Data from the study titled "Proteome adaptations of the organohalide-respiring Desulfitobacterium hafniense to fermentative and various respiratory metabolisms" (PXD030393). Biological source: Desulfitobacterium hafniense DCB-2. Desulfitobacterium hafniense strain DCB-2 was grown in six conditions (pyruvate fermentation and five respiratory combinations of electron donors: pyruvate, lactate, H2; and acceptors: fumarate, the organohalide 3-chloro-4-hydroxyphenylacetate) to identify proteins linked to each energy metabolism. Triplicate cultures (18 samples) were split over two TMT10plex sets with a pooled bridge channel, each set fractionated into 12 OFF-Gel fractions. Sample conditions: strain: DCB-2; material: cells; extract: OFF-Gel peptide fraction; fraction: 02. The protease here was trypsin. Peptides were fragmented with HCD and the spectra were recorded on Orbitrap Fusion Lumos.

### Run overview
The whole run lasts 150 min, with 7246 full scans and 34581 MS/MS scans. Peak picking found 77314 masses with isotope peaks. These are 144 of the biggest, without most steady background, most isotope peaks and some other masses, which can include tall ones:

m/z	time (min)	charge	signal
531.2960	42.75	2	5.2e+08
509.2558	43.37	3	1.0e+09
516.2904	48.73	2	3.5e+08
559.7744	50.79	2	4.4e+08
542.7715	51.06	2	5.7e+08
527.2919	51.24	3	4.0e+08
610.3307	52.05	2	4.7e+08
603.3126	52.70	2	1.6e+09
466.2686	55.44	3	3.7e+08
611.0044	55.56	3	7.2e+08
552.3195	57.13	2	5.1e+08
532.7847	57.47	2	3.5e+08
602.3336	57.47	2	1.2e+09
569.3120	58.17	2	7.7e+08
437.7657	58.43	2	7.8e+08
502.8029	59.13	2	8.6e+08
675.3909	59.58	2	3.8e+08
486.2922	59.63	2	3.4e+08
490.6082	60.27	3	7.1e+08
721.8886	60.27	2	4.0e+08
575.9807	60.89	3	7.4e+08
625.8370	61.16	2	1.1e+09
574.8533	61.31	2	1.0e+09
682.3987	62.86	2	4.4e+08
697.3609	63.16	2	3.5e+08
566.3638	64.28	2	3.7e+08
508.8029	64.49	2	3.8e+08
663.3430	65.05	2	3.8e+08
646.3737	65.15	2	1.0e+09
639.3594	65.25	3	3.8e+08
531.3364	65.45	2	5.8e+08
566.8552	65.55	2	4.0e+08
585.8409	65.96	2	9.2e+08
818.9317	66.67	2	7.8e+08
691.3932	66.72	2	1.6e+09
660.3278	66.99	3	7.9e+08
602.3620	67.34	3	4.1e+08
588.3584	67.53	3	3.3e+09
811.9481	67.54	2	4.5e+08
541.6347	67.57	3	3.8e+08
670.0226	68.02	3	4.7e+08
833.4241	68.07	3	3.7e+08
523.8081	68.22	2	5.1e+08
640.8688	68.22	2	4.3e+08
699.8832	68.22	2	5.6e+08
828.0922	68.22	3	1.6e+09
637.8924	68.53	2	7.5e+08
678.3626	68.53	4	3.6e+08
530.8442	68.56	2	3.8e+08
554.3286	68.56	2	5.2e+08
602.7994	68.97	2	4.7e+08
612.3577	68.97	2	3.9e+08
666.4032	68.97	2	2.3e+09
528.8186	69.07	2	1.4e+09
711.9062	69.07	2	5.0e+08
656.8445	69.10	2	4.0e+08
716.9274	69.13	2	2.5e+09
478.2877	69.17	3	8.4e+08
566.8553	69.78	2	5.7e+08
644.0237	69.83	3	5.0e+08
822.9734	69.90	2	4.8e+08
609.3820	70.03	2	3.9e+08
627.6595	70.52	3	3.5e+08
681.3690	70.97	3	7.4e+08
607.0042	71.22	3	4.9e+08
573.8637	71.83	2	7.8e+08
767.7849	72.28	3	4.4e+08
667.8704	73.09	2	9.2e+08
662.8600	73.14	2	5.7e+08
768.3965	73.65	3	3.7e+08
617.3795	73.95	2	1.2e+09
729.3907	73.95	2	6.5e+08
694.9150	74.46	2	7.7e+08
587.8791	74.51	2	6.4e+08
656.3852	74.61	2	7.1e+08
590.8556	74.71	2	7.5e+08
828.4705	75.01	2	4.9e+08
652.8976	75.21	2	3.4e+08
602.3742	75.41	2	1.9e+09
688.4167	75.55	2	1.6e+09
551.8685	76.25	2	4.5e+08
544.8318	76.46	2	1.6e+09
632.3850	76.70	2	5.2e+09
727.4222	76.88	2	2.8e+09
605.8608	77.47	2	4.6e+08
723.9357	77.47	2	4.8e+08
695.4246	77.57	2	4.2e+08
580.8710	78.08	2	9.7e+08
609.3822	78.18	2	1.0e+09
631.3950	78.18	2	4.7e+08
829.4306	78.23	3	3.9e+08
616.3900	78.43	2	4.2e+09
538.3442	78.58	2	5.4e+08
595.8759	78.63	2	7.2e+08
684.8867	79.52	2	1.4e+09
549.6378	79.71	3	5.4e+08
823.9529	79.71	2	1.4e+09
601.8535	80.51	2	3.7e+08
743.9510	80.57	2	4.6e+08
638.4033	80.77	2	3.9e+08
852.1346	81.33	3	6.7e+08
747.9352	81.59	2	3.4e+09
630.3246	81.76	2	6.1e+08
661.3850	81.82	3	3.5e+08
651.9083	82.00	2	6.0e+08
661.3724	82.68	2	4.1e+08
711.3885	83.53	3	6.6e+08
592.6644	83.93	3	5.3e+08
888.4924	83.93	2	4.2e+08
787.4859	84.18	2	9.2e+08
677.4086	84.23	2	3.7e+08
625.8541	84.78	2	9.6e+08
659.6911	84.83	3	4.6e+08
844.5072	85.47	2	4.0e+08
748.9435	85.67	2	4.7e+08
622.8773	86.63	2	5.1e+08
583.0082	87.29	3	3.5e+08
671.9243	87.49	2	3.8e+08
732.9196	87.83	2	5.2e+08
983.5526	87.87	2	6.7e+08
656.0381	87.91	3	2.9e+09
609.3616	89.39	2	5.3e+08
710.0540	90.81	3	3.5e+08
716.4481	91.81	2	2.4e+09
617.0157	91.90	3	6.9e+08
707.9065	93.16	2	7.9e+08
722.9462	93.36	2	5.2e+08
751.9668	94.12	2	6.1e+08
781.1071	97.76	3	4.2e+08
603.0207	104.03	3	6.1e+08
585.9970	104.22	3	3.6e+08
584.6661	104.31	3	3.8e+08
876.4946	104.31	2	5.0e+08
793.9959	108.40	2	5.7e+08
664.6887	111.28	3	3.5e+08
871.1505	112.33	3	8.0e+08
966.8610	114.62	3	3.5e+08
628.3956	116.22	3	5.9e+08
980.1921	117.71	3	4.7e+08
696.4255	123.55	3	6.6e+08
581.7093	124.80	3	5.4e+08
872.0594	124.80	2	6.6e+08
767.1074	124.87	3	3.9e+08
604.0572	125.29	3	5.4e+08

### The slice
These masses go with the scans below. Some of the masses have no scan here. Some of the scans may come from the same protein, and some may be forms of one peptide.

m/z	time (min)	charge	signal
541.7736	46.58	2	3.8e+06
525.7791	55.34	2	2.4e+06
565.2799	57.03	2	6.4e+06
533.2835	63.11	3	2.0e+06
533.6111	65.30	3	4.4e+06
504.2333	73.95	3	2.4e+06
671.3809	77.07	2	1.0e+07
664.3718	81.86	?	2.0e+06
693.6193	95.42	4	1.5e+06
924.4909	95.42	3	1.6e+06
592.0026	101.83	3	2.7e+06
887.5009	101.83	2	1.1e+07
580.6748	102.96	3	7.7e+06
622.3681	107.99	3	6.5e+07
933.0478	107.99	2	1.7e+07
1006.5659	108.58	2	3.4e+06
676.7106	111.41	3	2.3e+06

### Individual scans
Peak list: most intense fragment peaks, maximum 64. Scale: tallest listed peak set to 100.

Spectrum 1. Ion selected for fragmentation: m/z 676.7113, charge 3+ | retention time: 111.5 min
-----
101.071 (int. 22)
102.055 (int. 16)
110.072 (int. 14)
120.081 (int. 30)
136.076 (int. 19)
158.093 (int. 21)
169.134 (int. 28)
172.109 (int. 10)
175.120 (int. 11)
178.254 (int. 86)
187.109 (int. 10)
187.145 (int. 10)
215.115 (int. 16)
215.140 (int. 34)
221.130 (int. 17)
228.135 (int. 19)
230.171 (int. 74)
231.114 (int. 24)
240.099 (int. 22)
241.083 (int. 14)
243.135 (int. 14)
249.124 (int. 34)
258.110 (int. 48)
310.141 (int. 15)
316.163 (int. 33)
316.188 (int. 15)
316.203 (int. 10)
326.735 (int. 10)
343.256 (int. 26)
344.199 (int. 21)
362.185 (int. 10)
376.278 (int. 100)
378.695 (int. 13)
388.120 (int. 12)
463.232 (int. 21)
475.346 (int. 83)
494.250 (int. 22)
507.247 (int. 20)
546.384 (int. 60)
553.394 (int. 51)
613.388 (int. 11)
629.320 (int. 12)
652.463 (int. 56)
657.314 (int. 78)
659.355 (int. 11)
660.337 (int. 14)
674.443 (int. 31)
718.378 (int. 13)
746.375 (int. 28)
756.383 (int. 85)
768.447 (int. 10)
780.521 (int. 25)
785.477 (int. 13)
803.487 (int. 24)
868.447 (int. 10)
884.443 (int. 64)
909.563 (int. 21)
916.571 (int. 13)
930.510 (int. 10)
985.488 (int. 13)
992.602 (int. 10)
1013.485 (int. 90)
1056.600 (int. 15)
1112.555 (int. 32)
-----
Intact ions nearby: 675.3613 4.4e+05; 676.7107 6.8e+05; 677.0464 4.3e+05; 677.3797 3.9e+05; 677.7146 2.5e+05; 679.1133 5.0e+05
Peak identities:
mz,ion
376.278,y1 +K(+229.16)
475.346,y2 +V
546.384,y3 +A
674.443,y4 +Q
803.487,y5 +E
916.571,y6 +L
494.250,b2 +(+229.16)-M(+31.99)T
657.314,b3 +Y
756.383,b4 +V
884.443,b5 +Q
1013.485,b6 +E
1112.555,b7 +V
785.477,y5-H2O
629.320,a3
985.488,a6
215.140,internal LE-CO
228.135,internal VQ
240.099,internal QE-H2O
243.135,internal LE
258.110,internal QE
101.071,imm Q
102.055,imm E
136.076,imm Y
230.171,intact tag
Possible sequences:
1. (+229.16)-M(+31.99)TYVQEVLEQAVK(+229.16): 90%

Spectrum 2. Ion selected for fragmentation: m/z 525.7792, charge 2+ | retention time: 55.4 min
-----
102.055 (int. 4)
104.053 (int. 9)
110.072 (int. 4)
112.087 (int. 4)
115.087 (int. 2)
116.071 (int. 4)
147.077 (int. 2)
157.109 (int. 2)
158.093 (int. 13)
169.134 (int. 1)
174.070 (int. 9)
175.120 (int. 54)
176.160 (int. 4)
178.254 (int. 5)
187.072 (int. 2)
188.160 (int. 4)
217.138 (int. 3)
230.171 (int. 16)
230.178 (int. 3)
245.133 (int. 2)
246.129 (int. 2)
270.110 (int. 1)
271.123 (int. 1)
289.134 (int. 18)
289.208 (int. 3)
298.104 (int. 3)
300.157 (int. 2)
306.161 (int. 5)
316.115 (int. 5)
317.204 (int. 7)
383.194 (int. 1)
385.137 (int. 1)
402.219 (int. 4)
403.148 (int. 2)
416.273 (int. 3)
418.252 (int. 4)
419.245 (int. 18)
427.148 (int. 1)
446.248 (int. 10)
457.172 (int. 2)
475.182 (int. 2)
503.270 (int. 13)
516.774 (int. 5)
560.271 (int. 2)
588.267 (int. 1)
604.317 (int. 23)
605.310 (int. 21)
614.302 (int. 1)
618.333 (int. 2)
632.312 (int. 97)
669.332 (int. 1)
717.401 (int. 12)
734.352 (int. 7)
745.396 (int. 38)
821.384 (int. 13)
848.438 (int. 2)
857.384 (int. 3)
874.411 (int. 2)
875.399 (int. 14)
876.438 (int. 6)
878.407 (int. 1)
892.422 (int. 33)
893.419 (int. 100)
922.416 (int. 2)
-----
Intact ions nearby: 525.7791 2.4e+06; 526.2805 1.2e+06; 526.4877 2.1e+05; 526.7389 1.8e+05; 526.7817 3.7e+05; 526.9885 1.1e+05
Peak identities:
mz,ion
175.120,y1 +R
306.161,y2 +M
419.245,y3 +I
605.310,y5 +GE
734.352,y6 +E
317.204,b1 +(+229.16)-S
446.248,b2 +E
503.270,b3 +G
632.312,b4 +E
745.396,b5 +I
876.438,b6 +M
157.109,y1-H2O
158.093,y1-NH3
289.134,y2-NH3
402.219,y3-NH3
614.302,b4-H2O
289.208,a1
418.252,a2
604.317,a4
717.401,a5
848.438,a6
516.774,prec-H2O++
187.072,internal EG
217.138,internal IM-CO
245.133,internal IM
298.104,internal EGE-H2O
300.157,internal GEI
316.115,internal EGE
102.055,imm E
104.053,imm M
112.087,imm R-NH3
230.171,intact tag
Possible sequences:
1. (+229.16)-SEGEIMR: 98%

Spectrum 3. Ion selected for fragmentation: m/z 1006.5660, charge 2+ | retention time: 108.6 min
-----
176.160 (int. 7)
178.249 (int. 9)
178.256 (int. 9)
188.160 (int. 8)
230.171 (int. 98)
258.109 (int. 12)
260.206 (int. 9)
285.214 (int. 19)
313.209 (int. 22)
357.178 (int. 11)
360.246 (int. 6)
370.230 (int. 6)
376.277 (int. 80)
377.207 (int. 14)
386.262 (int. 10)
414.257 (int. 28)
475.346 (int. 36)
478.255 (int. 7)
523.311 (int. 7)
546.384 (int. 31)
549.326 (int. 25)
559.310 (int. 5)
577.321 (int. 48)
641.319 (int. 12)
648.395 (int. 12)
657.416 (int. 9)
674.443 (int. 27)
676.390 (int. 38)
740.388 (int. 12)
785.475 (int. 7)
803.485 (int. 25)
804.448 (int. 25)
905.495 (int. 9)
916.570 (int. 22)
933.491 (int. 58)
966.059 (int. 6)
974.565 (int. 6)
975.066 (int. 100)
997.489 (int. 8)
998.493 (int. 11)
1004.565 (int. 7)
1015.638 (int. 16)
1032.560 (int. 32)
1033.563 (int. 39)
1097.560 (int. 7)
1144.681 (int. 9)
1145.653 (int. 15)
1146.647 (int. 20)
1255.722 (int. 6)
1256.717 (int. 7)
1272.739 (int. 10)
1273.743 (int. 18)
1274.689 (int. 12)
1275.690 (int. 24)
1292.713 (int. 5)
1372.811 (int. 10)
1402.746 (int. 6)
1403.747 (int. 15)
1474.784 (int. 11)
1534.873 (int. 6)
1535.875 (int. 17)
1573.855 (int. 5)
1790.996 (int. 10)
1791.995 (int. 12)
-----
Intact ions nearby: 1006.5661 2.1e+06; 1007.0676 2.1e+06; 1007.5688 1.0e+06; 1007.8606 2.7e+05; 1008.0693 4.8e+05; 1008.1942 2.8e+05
Relative to scan 1, this peptide measures about 15.99 Da lighter. Recurring here: scan 1's y1, y2, y3, y4, y5 and y6. Shifted by that mass: that scan's b2 to 478.255, b3 to 641.319, b4 to 740.388, b6 to 997.489.
Peak identities:
mz,ion
376.277,y1 +K(+229.16)
475.346,y2 +V
546.384,y3 +A
674.443,y4 +Q
803.485,y5 +E
916.570,y6 +L
1015.638,y7 +V
1144.681,y8 +E
1272.739,y9 +Q
1534.873,y11 +YV
377.207,b1 +(+229.16)-M(+15.99)
478.255,b2 +T
641.319,b3 +Y
740.388,b4 +V
997.489,b6 +QE
657.416,y4-NH3
785.475,y5-H2O
1255.722,y9-NH3
414.257,b2-CH4SO
577.321,b3-CH4SO
676.390,b4-CH4SO
804.448,b5-CH4SO
933.491,b6-CH4SO
1032.560,b7-CH4SO
1274.689,b9-CH4SO
1402.746,b10-CH4SO
974.565,prec-CH4SO++
357.178,internal VQE
230.171,intact tag
1033.563,b7-CH4SO 13C
1256.717,y9-NH3 13C
Possible sequences:
1. (+229.16)-M(+15.99)TYVQEVLEQAVK(+229.16): 99%

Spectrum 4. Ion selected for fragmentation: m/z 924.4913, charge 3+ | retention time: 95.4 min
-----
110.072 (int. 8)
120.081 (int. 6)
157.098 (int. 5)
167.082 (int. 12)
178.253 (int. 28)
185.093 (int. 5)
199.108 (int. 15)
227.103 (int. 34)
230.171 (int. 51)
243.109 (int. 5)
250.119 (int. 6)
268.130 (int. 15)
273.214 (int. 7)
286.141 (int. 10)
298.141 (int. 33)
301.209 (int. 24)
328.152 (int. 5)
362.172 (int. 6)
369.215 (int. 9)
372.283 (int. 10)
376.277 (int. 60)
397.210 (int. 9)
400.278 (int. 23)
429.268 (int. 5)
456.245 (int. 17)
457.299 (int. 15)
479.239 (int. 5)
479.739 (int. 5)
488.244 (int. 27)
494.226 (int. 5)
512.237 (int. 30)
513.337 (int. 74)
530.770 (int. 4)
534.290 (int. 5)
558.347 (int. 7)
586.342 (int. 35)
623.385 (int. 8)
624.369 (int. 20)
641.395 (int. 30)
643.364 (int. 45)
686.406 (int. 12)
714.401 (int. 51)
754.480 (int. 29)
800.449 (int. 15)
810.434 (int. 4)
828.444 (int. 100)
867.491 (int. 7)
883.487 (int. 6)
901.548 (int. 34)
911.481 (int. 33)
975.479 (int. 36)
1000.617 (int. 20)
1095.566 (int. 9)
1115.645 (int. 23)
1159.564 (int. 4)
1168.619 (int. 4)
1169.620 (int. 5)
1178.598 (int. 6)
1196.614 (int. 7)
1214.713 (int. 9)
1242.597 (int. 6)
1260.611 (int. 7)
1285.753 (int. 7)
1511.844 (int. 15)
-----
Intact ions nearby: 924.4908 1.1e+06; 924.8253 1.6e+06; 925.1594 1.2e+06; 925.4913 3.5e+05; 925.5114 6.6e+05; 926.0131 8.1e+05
Peak identities:
mz,ion
376.277,y1 +K(+229.16)
513.337,y2 +H
641.395,y3 +Q
754.480,y4 +L
901.548,y5 +F
1000.617,y6 +V
1115.645,y7 +D
1214.713,y8 +V
1285.753,y9 +A
1511.844,y11 +PE
301.209,b1 +(+229.16)-A
400.278,b2 +V
457.299,b3 +G
586.342,b4 +E
643.364,b5 +G
714.401,b6 +A
828.444,b7 +N
975.479,b8 +M(+15.99)
1159.564,b10 +PS
1260.611,b11 +T
623.385,y3-H2O
624.369,y3-NH3
810.434,b7-H2O
911.481,b8-CH4SO
1095.566,b10-CH4SO
1196.614,b11-CH4SO
1242.597,b11-H2O
273.214,a1
372.283,a2
558.347,a4
686.406,a6
800.449,a7
157.098,internal VG
167.082,internal PS-H2O
185.093,internal PS
199.108,internal TP
227.103,internal PE
243.109,internal GAN
268.130,internal VGE-H2O
286.141,internal VGE
298.141,internal PEA
328.152,internal TPE
362.172,internal DVF
397.210,internal PEAV
512.237,internal PSTPE
110.072,imm H
120.081,imm F
230.171,intact tag
Possible sequences:
1. (+229.16)-AVGEGANM(+15.99)PSTPEAVDVFLQHK(+229.16): 99%

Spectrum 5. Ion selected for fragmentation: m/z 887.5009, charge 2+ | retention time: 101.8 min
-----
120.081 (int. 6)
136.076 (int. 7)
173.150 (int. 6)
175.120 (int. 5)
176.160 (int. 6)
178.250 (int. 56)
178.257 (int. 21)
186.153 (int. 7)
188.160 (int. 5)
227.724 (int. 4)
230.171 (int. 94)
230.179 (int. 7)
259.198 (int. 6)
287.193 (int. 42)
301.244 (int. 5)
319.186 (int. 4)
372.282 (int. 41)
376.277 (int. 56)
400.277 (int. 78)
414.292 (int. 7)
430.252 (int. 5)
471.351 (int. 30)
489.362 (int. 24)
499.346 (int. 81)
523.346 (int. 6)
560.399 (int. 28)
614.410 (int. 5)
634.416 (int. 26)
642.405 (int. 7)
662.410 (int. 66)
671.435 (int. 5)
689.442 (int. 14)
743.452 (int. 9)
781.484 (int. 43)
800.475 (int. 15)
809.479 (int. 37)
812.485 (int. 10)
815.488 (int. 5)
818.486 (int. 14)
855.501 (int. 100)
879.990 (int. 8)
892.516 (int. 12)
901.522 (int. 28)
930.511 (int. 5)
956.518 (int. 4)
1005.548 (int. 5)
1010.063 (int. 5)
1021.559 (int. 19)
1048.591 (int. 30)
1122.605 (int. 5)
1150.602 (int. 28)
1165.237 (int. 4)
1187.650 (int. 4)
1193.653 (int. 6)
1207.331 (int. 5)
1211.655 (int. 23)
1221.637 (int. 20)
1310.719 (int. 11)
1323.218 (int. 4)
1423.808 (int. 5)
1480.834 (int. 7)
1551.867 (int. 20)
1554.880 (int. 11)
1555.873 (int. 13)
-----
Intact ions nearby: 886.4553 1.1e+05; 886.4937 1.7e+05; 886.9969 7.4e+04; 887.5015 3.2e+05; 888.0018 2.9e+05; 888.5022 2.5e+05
Peak identities:
mz,ion
376.277,y1 +K(+229.16)
489.362,y2 +L
560.399,y3 +A
689.442,y4 +E
818.486,y5 +E
287.193,b1 +(+229.16)-G
400.277,b2 +L
499.346,b3 +V
662.410,b4 +Y
809.479,b5 +F
956.518,b6 +M(+15.99)
671.435,y4-H2O
800.475,y5-H2O
901.522,y6-CH4SO
1048.591,y7-CH4SO
1211.655,y8-CH4SO
1310.719,y9-CH4SO
1423.808,y10-CH4SO
892.516,b6-CH4SO
1021.559,b7-CH4SO
1150.602,b8-CH4SO
1221.637,b9-CH4SO
259.198,a1
372.282,a2
471.351,a3
634.416,a4
781.484,a5
855.501,prec-CH4SO++
120.081,imm F
136.076,imm Y
230.171,intact tag
Possible sequences:
1. (+229.16)-GLVYFM(+15.99)EEALK(+229.16): 99%

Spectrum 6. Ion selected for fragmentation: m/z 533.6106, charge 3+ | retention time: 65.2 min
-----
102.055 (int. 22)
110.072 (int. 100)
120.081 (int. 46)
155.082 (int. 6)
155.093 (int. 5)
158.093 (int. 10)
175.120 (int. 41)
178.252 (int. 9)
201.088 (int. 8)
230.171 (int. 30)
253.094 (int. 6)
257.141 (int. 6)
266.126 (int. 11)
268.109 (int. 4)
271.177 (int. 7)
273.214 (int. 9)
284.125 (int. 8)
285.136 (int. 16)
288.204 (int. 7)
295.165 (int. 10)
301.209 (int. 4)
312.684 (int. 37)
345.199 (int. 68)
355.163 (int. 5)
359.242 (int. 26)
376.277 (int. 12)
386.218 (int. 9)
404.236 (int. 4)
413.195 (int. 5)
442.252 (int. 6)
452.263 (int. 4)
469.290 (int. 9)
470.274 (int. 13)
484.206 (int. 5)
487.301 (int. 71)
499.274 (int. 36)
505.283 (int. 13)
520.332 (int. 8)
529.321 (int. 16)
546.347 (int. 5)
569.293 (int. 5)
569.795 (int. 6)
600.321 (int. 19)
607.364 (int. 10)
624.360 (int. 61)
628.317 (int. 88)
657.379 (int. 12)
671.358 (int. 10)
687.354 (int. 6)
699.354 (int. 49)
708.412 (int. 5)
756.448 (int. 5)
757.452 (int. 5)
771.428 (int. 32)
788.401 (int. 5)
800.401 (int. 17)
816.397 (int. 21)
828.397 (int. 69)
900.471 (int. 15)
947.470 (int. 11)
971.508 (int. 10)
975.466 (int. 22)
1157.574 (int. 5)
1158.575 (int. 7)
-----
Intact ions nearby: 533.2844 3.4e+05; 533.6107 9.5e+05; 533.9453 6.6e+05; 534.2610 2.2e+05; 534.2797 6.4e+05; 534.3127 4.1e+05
Peak identities:
mz,ion
175.120,y1 +R
288.204,y2 +L
359.242,y3 +A
487.301,y4 +Q
624.360,y5 +H
312.684,y5++
771.428,y6 +F
386.218,y6++
900.471,y7 +E
971.508,y8 +A
1157.574,y10 +GE
345.199,b1 +(+229.16)-N(+0.98)
442.252,b2 +P
499.274,b3 +G
628.317,b4 +E
699.354,b5 +A
828.397,b6 +E
975.466,b7 +F
158.093,y1-NH3
271.177,y2-NH3
469.290,y4-H2O
470.274,y4-NH3
600.321,a4
671.358,a5
800.401,a6
947.470,a7
155.082,internal PG
201.088,internal EA
257.141,internal FH-CO
266.126,internal HQ
284.125,internal PGE
285.136,internal FH
355.163,internal PGEA
413.195,internal FHQ
484.206,internal PGEAE
102.055,imm E
110.072,imm H
120.081,imm F
230.171,intact tag
1158.575,y10 13C
Possible sequences:
1. (+229.16)-N(+0.98)PGEAEFHQALR: 99%

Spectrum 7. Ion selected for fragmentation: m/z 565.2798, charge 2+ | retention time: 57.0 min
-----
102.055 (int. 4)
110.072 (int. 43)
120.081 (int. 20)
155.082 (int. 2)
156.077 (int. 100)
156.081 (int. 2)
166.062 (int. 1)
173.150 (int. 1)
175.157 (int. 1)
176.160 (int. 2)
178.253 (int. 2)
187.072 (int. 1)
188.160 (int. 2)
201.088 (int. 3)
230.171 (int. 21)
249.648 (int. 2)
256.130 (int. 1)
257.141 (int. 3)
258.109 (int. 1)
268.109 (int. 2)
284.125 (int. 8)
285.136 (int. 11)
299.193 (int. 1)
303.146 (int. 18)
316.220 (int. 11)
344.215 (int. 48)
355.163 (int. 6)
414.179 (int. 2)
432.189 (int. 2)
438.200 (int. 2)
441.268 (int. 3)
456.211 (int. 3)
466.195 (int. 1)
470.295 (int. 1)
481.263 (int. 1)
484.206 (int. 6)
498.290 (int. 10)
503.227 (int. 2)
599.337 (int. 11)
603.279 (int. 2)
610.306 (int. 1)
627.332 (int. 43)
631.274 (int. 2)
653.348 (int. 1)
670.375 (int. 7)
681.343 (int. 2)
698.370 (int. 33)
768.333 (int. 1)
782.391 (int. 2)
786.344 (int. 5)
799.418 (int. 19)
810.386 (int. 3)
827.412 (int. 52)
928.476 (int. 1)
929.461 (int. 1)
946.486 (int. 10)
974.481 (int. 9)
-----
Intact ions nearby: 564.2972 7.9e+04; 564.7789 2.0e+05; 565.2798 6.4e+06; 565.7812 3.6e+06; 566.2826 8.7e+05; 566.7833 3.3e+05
Peak identities:
mz,ion
156.077,y1 +H
303.146,y2 +F
432.189,y3 +E
503.227,y4 +A
786.344,y7 +PGE
344.215,b1 +(+229.16)-N
441.268,b2 +P
498.290,b3 +G
627.332,b4 +E
698.370,b5 +A
827.412,b6 +E
974.481,b7 +F
285.136,y2-H2O
414.179,y3-H2O
768.333,y7-H2O
481.263,b3-NH3
610.306,b4-NH3
681.343,b5-NH3
810.386,b6-NH3
316.220,a1
470.295,a3
599.337,a4
670.375,a5
799.418,a6
946.486,a7
155.082,internal PG
187.072,internal GE
201.088,internal EA
258.109,internal GEA
284.125,internal PGE
355.163,internal PGEA
484.206,internal PGEAE
631.274,internal PGEAEF
102.055,imm E
110.072,imm H
120.081,imm F
230.171,intact tag
Possible sequences:
1. (+229.16)-NPGEAEFH: 99%

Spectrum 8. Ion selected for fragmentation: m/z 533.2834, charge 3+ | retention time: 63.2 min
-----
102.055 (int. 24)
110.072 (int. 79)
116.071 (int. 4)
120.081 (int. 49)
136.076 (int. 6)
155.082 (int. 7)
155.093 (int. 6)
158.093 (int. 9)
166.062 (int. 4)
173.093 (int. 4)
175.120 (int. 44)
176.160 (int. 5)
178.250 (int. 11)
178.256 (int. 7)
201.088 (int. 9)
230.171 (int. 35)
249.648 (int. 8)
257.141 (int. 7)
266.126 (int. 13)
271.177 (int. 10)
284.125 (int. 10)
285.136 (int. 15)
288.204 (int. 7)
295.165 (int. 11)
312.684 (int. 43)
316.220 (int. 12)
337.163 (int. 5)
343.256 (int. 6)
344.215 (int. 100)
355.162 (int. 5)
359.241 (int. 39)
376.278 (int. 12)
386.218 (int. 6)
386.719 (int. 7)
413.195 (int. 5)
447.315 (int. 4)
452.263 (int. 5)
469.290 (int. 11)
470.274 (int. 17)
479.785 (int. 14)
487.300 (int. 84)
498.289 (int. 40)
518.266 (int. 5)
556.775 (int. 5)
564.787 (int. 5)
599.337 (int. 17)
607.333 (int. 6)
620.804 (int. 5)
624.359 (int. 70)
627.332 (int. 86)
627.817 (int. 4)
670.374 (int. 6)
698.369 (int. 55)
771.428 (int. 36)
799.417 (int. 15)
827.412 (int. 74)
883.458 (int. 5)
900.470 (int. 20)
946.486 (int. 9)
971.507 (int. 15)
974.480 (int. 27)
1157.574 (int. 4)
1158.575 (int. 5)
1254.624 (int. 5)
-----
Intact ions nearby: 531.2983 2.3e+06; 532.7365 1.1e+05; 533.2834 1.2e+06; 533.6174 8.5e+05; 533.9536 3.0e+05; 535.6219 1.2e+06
Against scan 6, the neutral mass is about 0.98 Da lighter. The peaks in common include scan 6's y4, y5, y5++, y6, y6++, y7, y8 and y10. Shifted by that mass: that scan's b1 to 344.215, b3 to 498.289, b4 to 627.332, b5 to 698.369, b6 to 827.412.
Peak identities:
mz,ion
175.120,y1 +R
288.204,y2 +L
359.241,y3 +A
487.300,y4 +Q
624.359,y5 +H
312.684,y5++
771.428,y6 +F
386.218,y6++
900.470,y7 +E
971.507,y8 +A
1157.574,y10 +GE
1254.624,y11 +P
627.817,y11++
344.215,b1 +(+229.16)-N
498.289,b3 +PG
627.332,b4 +E
698.369,b5 +A
827.412,b6 +E
974.480,b7 +F
158.093,y1-NH3
271.177,y2-NH3
469.290,y4-H2O
470.274,y4-NH3
607.333,y5-NH3
316.220,a1
599.337,a4
670.374,a5
946.486,a7
799.417,prec++
155.082,internal PG
173.093,internal EA-CO
201.088,internal EA
257.141,internal FH-CO
266.126,internal HQ
284.125,internal PGE
285.136,internal FH
337.163,internal HQA
355.162,internal PGEA
413.195,internal FHQ
102.055,imm E
110.072,imm H
120.081,imm F
230.171,intact tag
1158.575,y10 13C
Possible sequences:
1. (+229.16)-NPGEAEFHQALR: 99%

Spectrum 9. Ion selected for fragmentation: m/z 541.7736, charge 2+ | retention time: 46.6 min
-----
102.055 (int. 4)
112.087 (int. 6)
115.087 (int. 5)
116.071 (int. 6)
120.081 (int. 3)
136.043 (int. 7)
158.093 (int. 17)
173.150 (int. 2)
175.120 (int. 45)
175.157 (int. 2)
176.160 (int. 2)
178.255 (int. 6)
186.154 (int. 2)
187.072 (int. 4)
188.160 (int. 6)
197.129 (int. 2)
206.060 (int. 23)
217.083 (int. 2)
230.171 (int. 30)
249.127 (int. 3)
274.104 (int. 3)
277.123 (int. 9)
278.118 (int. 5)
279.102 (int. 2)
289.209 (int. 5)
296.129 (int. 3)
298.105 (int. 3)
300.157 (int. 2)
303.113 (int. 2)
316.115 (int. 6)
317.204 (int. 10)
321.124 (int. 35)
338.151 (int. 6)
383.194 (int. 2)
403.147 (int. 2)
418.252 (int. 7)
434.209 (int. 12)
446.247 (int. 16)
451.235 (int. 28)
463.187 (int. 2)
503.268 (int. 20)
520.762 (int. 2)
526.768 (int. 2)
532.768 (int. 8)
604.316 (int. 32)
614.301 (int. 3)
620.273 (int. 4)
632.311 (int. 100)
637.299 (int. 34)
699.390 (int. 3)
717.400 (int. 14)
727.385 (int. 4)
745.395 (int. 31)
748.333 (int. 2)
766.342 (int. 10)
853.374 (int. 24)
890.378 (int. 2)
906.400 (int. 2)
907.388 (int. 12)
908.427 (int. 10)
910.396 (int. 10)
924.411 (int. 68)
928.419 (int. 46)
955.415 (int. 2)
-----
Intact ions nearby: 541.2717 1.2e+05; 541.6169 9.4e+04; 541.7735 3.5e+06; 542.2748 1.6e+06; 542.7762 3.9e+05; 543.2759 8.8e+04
Against scan 2, the neutral mass is about 31.99 Da heavier. Recurring here: scan 2's b1, b2, b3, b4, b5 and y1. Shifted by that mass: that scan's b6 to 908.427, y2 to 338.151, y3 to 451.235, y5 to 637.299, y6 to 766.342.
Peak identities:
mz,ion
175.120,y1 +R
338.151,y2 +M(+31.99)
451.235,y3 +I
637.299,y5 +GE
766.342,y6 +E
317.204,b1 +(+229.16)-S
446.247,b2 +E
503.268,b3 +G
632.311,b4 +E
745.395,b5 +I
908.427,b6 +M(+31.99)
158.093,y1-NH3
321.124,y2-NH3
434.209,y3-NH3
620.273,y5-NH3
748.333,y6-H2O
614.301,b4-H2O
727.385,b5-H2O
289.209,a1
418.252,a2
604.316,a4
717.400,a5
532.768,prec-H2O++
187.072,internal EG
249.127,internal IM(+31.99)-CO
277.123,internal IM(+31.99)
298.105,internal EGE-H2O
300.157,internal GEI
316.115,internal EGE
463.187,internal GEIM(+31.99)
102.055,imm E
112.087,imm R-NH3
230.171,intact tag
Possible sequences:
1. (+229.16)-SEGEIM(+31.99)R: 90%

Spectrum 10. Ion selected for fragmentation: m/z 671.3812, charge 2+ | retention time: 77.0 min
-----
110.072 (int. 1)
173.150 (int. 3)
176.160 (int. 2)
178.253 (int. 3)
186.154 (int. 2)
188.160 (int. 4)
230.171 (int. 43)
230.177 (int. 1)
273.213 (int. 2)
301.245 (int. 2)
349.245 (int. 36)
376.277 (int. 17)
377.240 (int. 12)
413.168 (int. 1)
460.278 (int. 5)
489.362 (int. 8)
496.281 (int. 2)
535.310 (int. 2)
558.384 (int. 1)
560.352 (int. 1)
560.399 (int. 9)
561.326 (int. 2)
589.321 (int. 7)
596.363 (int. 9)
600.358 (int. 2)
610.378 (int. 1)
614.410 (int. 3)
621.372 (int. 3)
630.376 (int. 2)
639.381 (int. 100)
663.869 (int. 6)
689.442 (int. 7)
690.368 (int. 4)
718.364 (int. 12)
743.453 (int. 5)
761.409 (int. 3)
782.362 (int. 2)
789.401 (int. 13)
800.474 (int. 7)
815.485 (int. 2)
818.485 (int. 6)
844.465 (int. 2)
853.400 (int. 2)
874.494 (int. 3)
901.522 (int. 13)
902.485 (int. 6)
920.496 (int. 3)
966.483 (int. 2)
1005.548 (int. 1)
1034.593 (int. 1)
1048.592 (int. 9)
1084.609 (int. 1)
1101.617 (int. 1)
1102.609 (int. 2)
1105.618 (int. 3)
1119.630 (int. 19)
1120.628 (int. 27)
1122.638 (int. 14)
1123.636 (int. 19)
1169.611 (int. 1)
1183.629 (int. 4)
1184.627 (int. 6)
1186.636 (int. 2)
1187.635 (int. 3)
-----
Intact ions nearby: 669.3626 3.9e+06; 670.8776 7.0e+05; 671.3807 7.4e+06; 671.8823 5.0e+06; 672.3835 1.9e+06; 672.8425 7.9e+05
Relative to scan 5, this peptide measures about 432.24 Da lighter. Shared peaks include scan 5's y1, y2, y3, y4 and y5. Moved by the same mass: that scan's b5 to 377.240 (b1 here).
Peak identities:
mz,ion
376.277,y1 +K(+229.16)
489.362,y2 +L
560.399,y3 +A
689.442,y4 +E
818.485,y5 +E
377.240,b1 +(+229.16)-F
782.362,b4 +M(+15.99)EE
853.400,b5 +A
966.483,b6 +L
800.474,y5-H2O
901.522,y6-CH4SO
460.278,b2-CH4SO
589.321,b3-CH4SO
718.364,b4-CH4SO
789.401,b5-CH4SO
902.485,b6-CH4SO
349.245,a1
496.281,a2
639.381,prec-CH4SO++
230.171,intact tag
Possible sequences:
1. (+229.16)-FM(+15.99)EEALK(+229.16): 99%

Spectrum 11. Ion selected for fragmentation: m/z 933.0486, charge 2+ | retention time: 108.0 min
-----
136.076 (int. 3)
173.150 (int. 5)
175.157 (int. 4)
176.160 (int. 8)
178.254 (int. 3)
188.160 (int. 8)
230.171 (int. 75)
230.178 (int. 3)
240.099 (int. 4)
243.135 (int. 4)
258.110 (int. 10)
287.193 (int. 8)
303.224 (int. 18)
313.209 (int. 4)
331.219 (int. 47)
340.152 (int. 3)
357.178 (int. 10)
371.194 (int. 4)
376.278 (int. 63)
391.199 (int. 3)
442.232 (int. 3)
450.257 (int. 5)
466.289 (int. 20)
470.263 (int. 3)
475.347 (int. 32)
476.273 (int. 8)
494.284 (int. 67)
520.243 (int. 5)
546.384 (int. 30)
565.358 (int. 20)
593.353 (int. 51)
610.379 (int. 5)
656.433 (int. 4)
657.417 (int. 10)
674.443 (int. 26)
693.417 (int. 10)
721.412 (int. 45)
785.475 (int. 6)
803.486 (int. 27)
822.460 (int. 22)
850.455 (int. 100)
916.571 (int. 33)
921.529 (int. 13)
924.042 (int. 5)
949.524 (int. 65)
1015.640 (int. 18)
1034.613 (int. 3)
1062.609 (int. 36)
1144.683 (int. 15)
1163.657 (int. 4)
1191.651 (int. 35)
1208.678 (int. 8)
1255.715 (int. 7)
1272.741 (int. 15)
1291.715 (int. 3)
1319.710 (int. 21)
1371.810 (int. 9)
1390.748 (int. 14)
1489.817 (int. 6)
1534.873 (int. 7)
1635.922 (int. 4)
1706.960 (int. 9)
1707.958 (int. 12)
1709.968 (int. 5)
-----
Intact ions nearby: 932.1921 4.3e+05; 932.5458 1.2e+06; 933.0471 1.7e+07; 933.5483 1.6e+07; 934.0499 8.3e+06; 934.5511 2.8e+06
Compared with scan 3, this peptide measures about 147.03 Da lighter. Shared peaks include that scan's y3, y4, y5, y6, y7, y8, y9 and y11. Shifted by that mass: scan 3's b2 to 331.219 (b1 here), b3 to 494.284 (b2 here), b4 to 593.353 (b3 here), b6 to 850.455 (b5 here).
Peak identities:
mz,ion
376.278,y1 +K(+229.16)
475.347,y2 +V
546.384,y3 +A
674.443,y4 +Q
803.486,y5 +E
916.571,y6 +L
1015.640,y7 +V
1144.683,y8 +E
1272.741,y9 +Q
1371.810,y10 +V
1534.873,y11 +Y
331.219,b1 +(+229.16)-T
494.284,b2 +Y
593.353,b3 +V
721.412,b4 +Q
850.455,b5 +E
949.524,b6 +V
1062.609,b7 +L
1191.651,b8 +E
1319.710,b9 +Q
1390.748,b10 +A
1489.817,b11 +V
656.433,y4-H2O
657.417,y4-NH3
785.475,y5-H2O
1255.715,y9-NH3
476.273,b2-H2O
303.224,a1
466.289,a2
565.358,a3
693.417,a4
822.460,a5
921.529,a6
1034.613,a7
1163.657,a8
1291.715,a9
924.042,prec-H2O++
240.099,internal QE-H2O
243.135,internal LE
258.110,internal QE
357.178,internal VQE
371.194,internal LEQ
391.199,internal YVQ
442.232,internal LEQA
470.263,internal QEVL
520.243,internal YVQE
136.076,imm Y
230.171,intact tag
Possible sequences:
1. (+229.16)-TYVQEVLEQAVK(+229.16): 99%

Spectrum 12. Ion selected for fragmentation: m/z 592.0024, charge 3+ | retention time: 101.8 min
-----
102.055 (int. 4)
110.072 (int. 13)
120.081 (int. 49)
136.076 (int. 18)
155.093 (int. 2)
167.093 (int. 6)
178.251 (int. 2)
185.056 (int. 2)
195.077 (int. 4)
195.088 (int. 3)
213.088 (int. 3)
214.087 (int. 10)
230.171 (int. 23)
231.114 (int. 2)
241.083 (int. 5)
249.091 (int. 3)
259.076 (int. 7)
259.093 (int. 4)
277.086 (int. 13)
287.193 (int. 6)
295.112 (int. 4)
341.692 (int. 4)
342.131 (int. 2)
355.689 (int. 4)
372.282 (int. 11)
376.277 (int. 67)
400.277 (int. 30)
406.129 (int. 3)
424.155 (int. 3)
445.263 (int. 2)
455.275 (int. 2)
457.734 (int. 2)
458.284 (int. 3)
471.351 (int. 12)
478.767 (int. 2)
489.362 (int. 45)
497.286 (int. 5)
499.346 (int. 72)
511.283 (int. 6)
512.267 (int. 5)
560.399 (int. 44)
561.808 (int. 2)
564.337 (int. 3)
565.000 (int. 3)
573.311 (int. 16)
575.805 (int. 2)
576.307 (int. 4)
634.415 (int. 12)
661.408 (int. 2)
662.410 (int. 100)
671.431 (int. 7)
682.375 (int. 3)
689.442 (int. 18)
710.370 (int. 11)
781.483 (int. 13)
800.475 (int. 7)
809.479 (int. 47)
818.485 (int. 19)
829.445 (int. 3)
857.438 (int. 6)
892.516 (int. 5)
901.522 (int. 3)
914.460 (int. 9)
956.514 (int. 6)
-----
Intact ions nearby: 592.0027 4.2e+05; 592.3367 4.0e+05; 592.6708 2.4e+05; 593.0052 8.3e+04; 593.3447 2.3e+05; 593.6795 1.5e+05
The same neutral mass as scan 5, at another charge and at about the same time. Recurring here: that scan's b4, b5, b6, y1, y2, y3, y4 and y5.
Peak identities:
mz,ion
376.277,y1 +K(+229.16)
489.362,y2 +L
560.399,y3 +A
689.442,y4 +E
818.485,y5 +E
287.193,b1 +(+229.16)-G
400.277,b2 +L
499.346,b3 +V
662.410,b4 +Y
809.479,b5 +F
956.514,b6 +M(+15.99)
671.431,y4-H2O
800.475,y5-H2O
901.522,y6-CH4SO
892.516,b6-CH4SO
372.282,a2
471.351,a3
634.415,a4
781.483,a5
241.083,internal EE-H2O
249.091,internal M(+15.99)E-CO
259.076,internal M(+15.99)E-H2O
259.093,internal EE
277.086,internal M(+15.99)E
295.112,internal FM(+15.99)
406.129,internal M(+15.99)EE
424.155,internal FM(+15.99)E
102.055,imm E
120.081,imm F
136.076,imm Y
230.171,intact tag
Possible sequences:
1. (+229.16)-GLVYFM(+15.99)EEALK(+229.16): 99%

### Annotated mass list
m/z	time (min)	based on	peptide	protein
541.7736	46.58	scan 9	(+229.16)-SEGEIM(+31.99)R	Glutamate dehydrogenase (B8G0B1)
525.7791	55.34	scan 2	(+229.16)-SEGEIMR	Glutamate dehydrogenase (B8G0B1)
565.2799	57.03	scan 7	(+229.16)-NPGEAEFH	Glutamate dehydrogenase (B8G0B1)
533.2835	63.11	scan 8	(+229.16)-NPGEAEFHQALR	Glutamate dehydrogenase (B8G0B1)
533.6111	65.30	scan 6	(+229.16)-N(+0.98)PGEAEFHQALR	Glutamate dehydrogenase (B8G0B1)
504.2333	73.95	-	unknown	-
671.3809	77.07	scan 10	(+229.16)-FM(+15.99)EEALK(+229.16)	Glutamate dehydrogenase (B8G0B1)
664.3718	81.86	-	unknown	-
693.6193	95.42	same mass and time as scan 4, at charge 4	(+229.16)-AVGEGANM(+15.99)PSTPEAVDVFLQHK(+229.16)	Glutamate dehydrogenase (B8G0B1)
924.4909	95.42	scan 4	(+229.16)-AVGEGANM(+15.99)PSTPEAVDVFLQHK(+229.16)	Glutamate dehydrogenase (B8G0B1)
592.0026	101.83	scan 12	(+229.16)-GLVYFM(+15.99)EEALK(+229.16)	Glutamate dehydrogenase (B8G0B1)
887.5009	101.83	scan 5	(+229.16)-GLVYFM(+15.99)EEALK(+229.16)	Glutamate dehydrogenase (B8G0B1)
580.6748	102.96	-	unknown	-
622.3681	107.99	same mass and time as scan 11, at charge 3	(+229.16)-TYVQEVLEQAVK(+229.16)	Glutamate dehydrogenase (B8G0B1)
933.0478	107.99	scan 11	(+229.16)-TYVQEVLEQAVK(+229.16)	Glutamate dehydrogenase (B8G0B1)
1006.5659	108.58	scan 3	(+229.16)-M(+15.99)TYVQEVLEQAVK(+229.16)	Glutamate dehydrogenase (B8G0B1)
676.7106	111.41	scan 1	(+229.16)-M(+31.99)TYVQEVLEQAVK(+229.16)	Glutamate dehydrogenase (B8G0B1)

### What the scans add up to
- Scans 1, 2, 3, 4, 5, 6, 7, 8, 9, 10, 11 and 12: 8 peptides of Glutamate dehydrogenase (Dhaf_4852, B8G0B1). These scans cover residues 1-13, 15-26, 136-142, 211-221 and 338-359 of its 444 residues.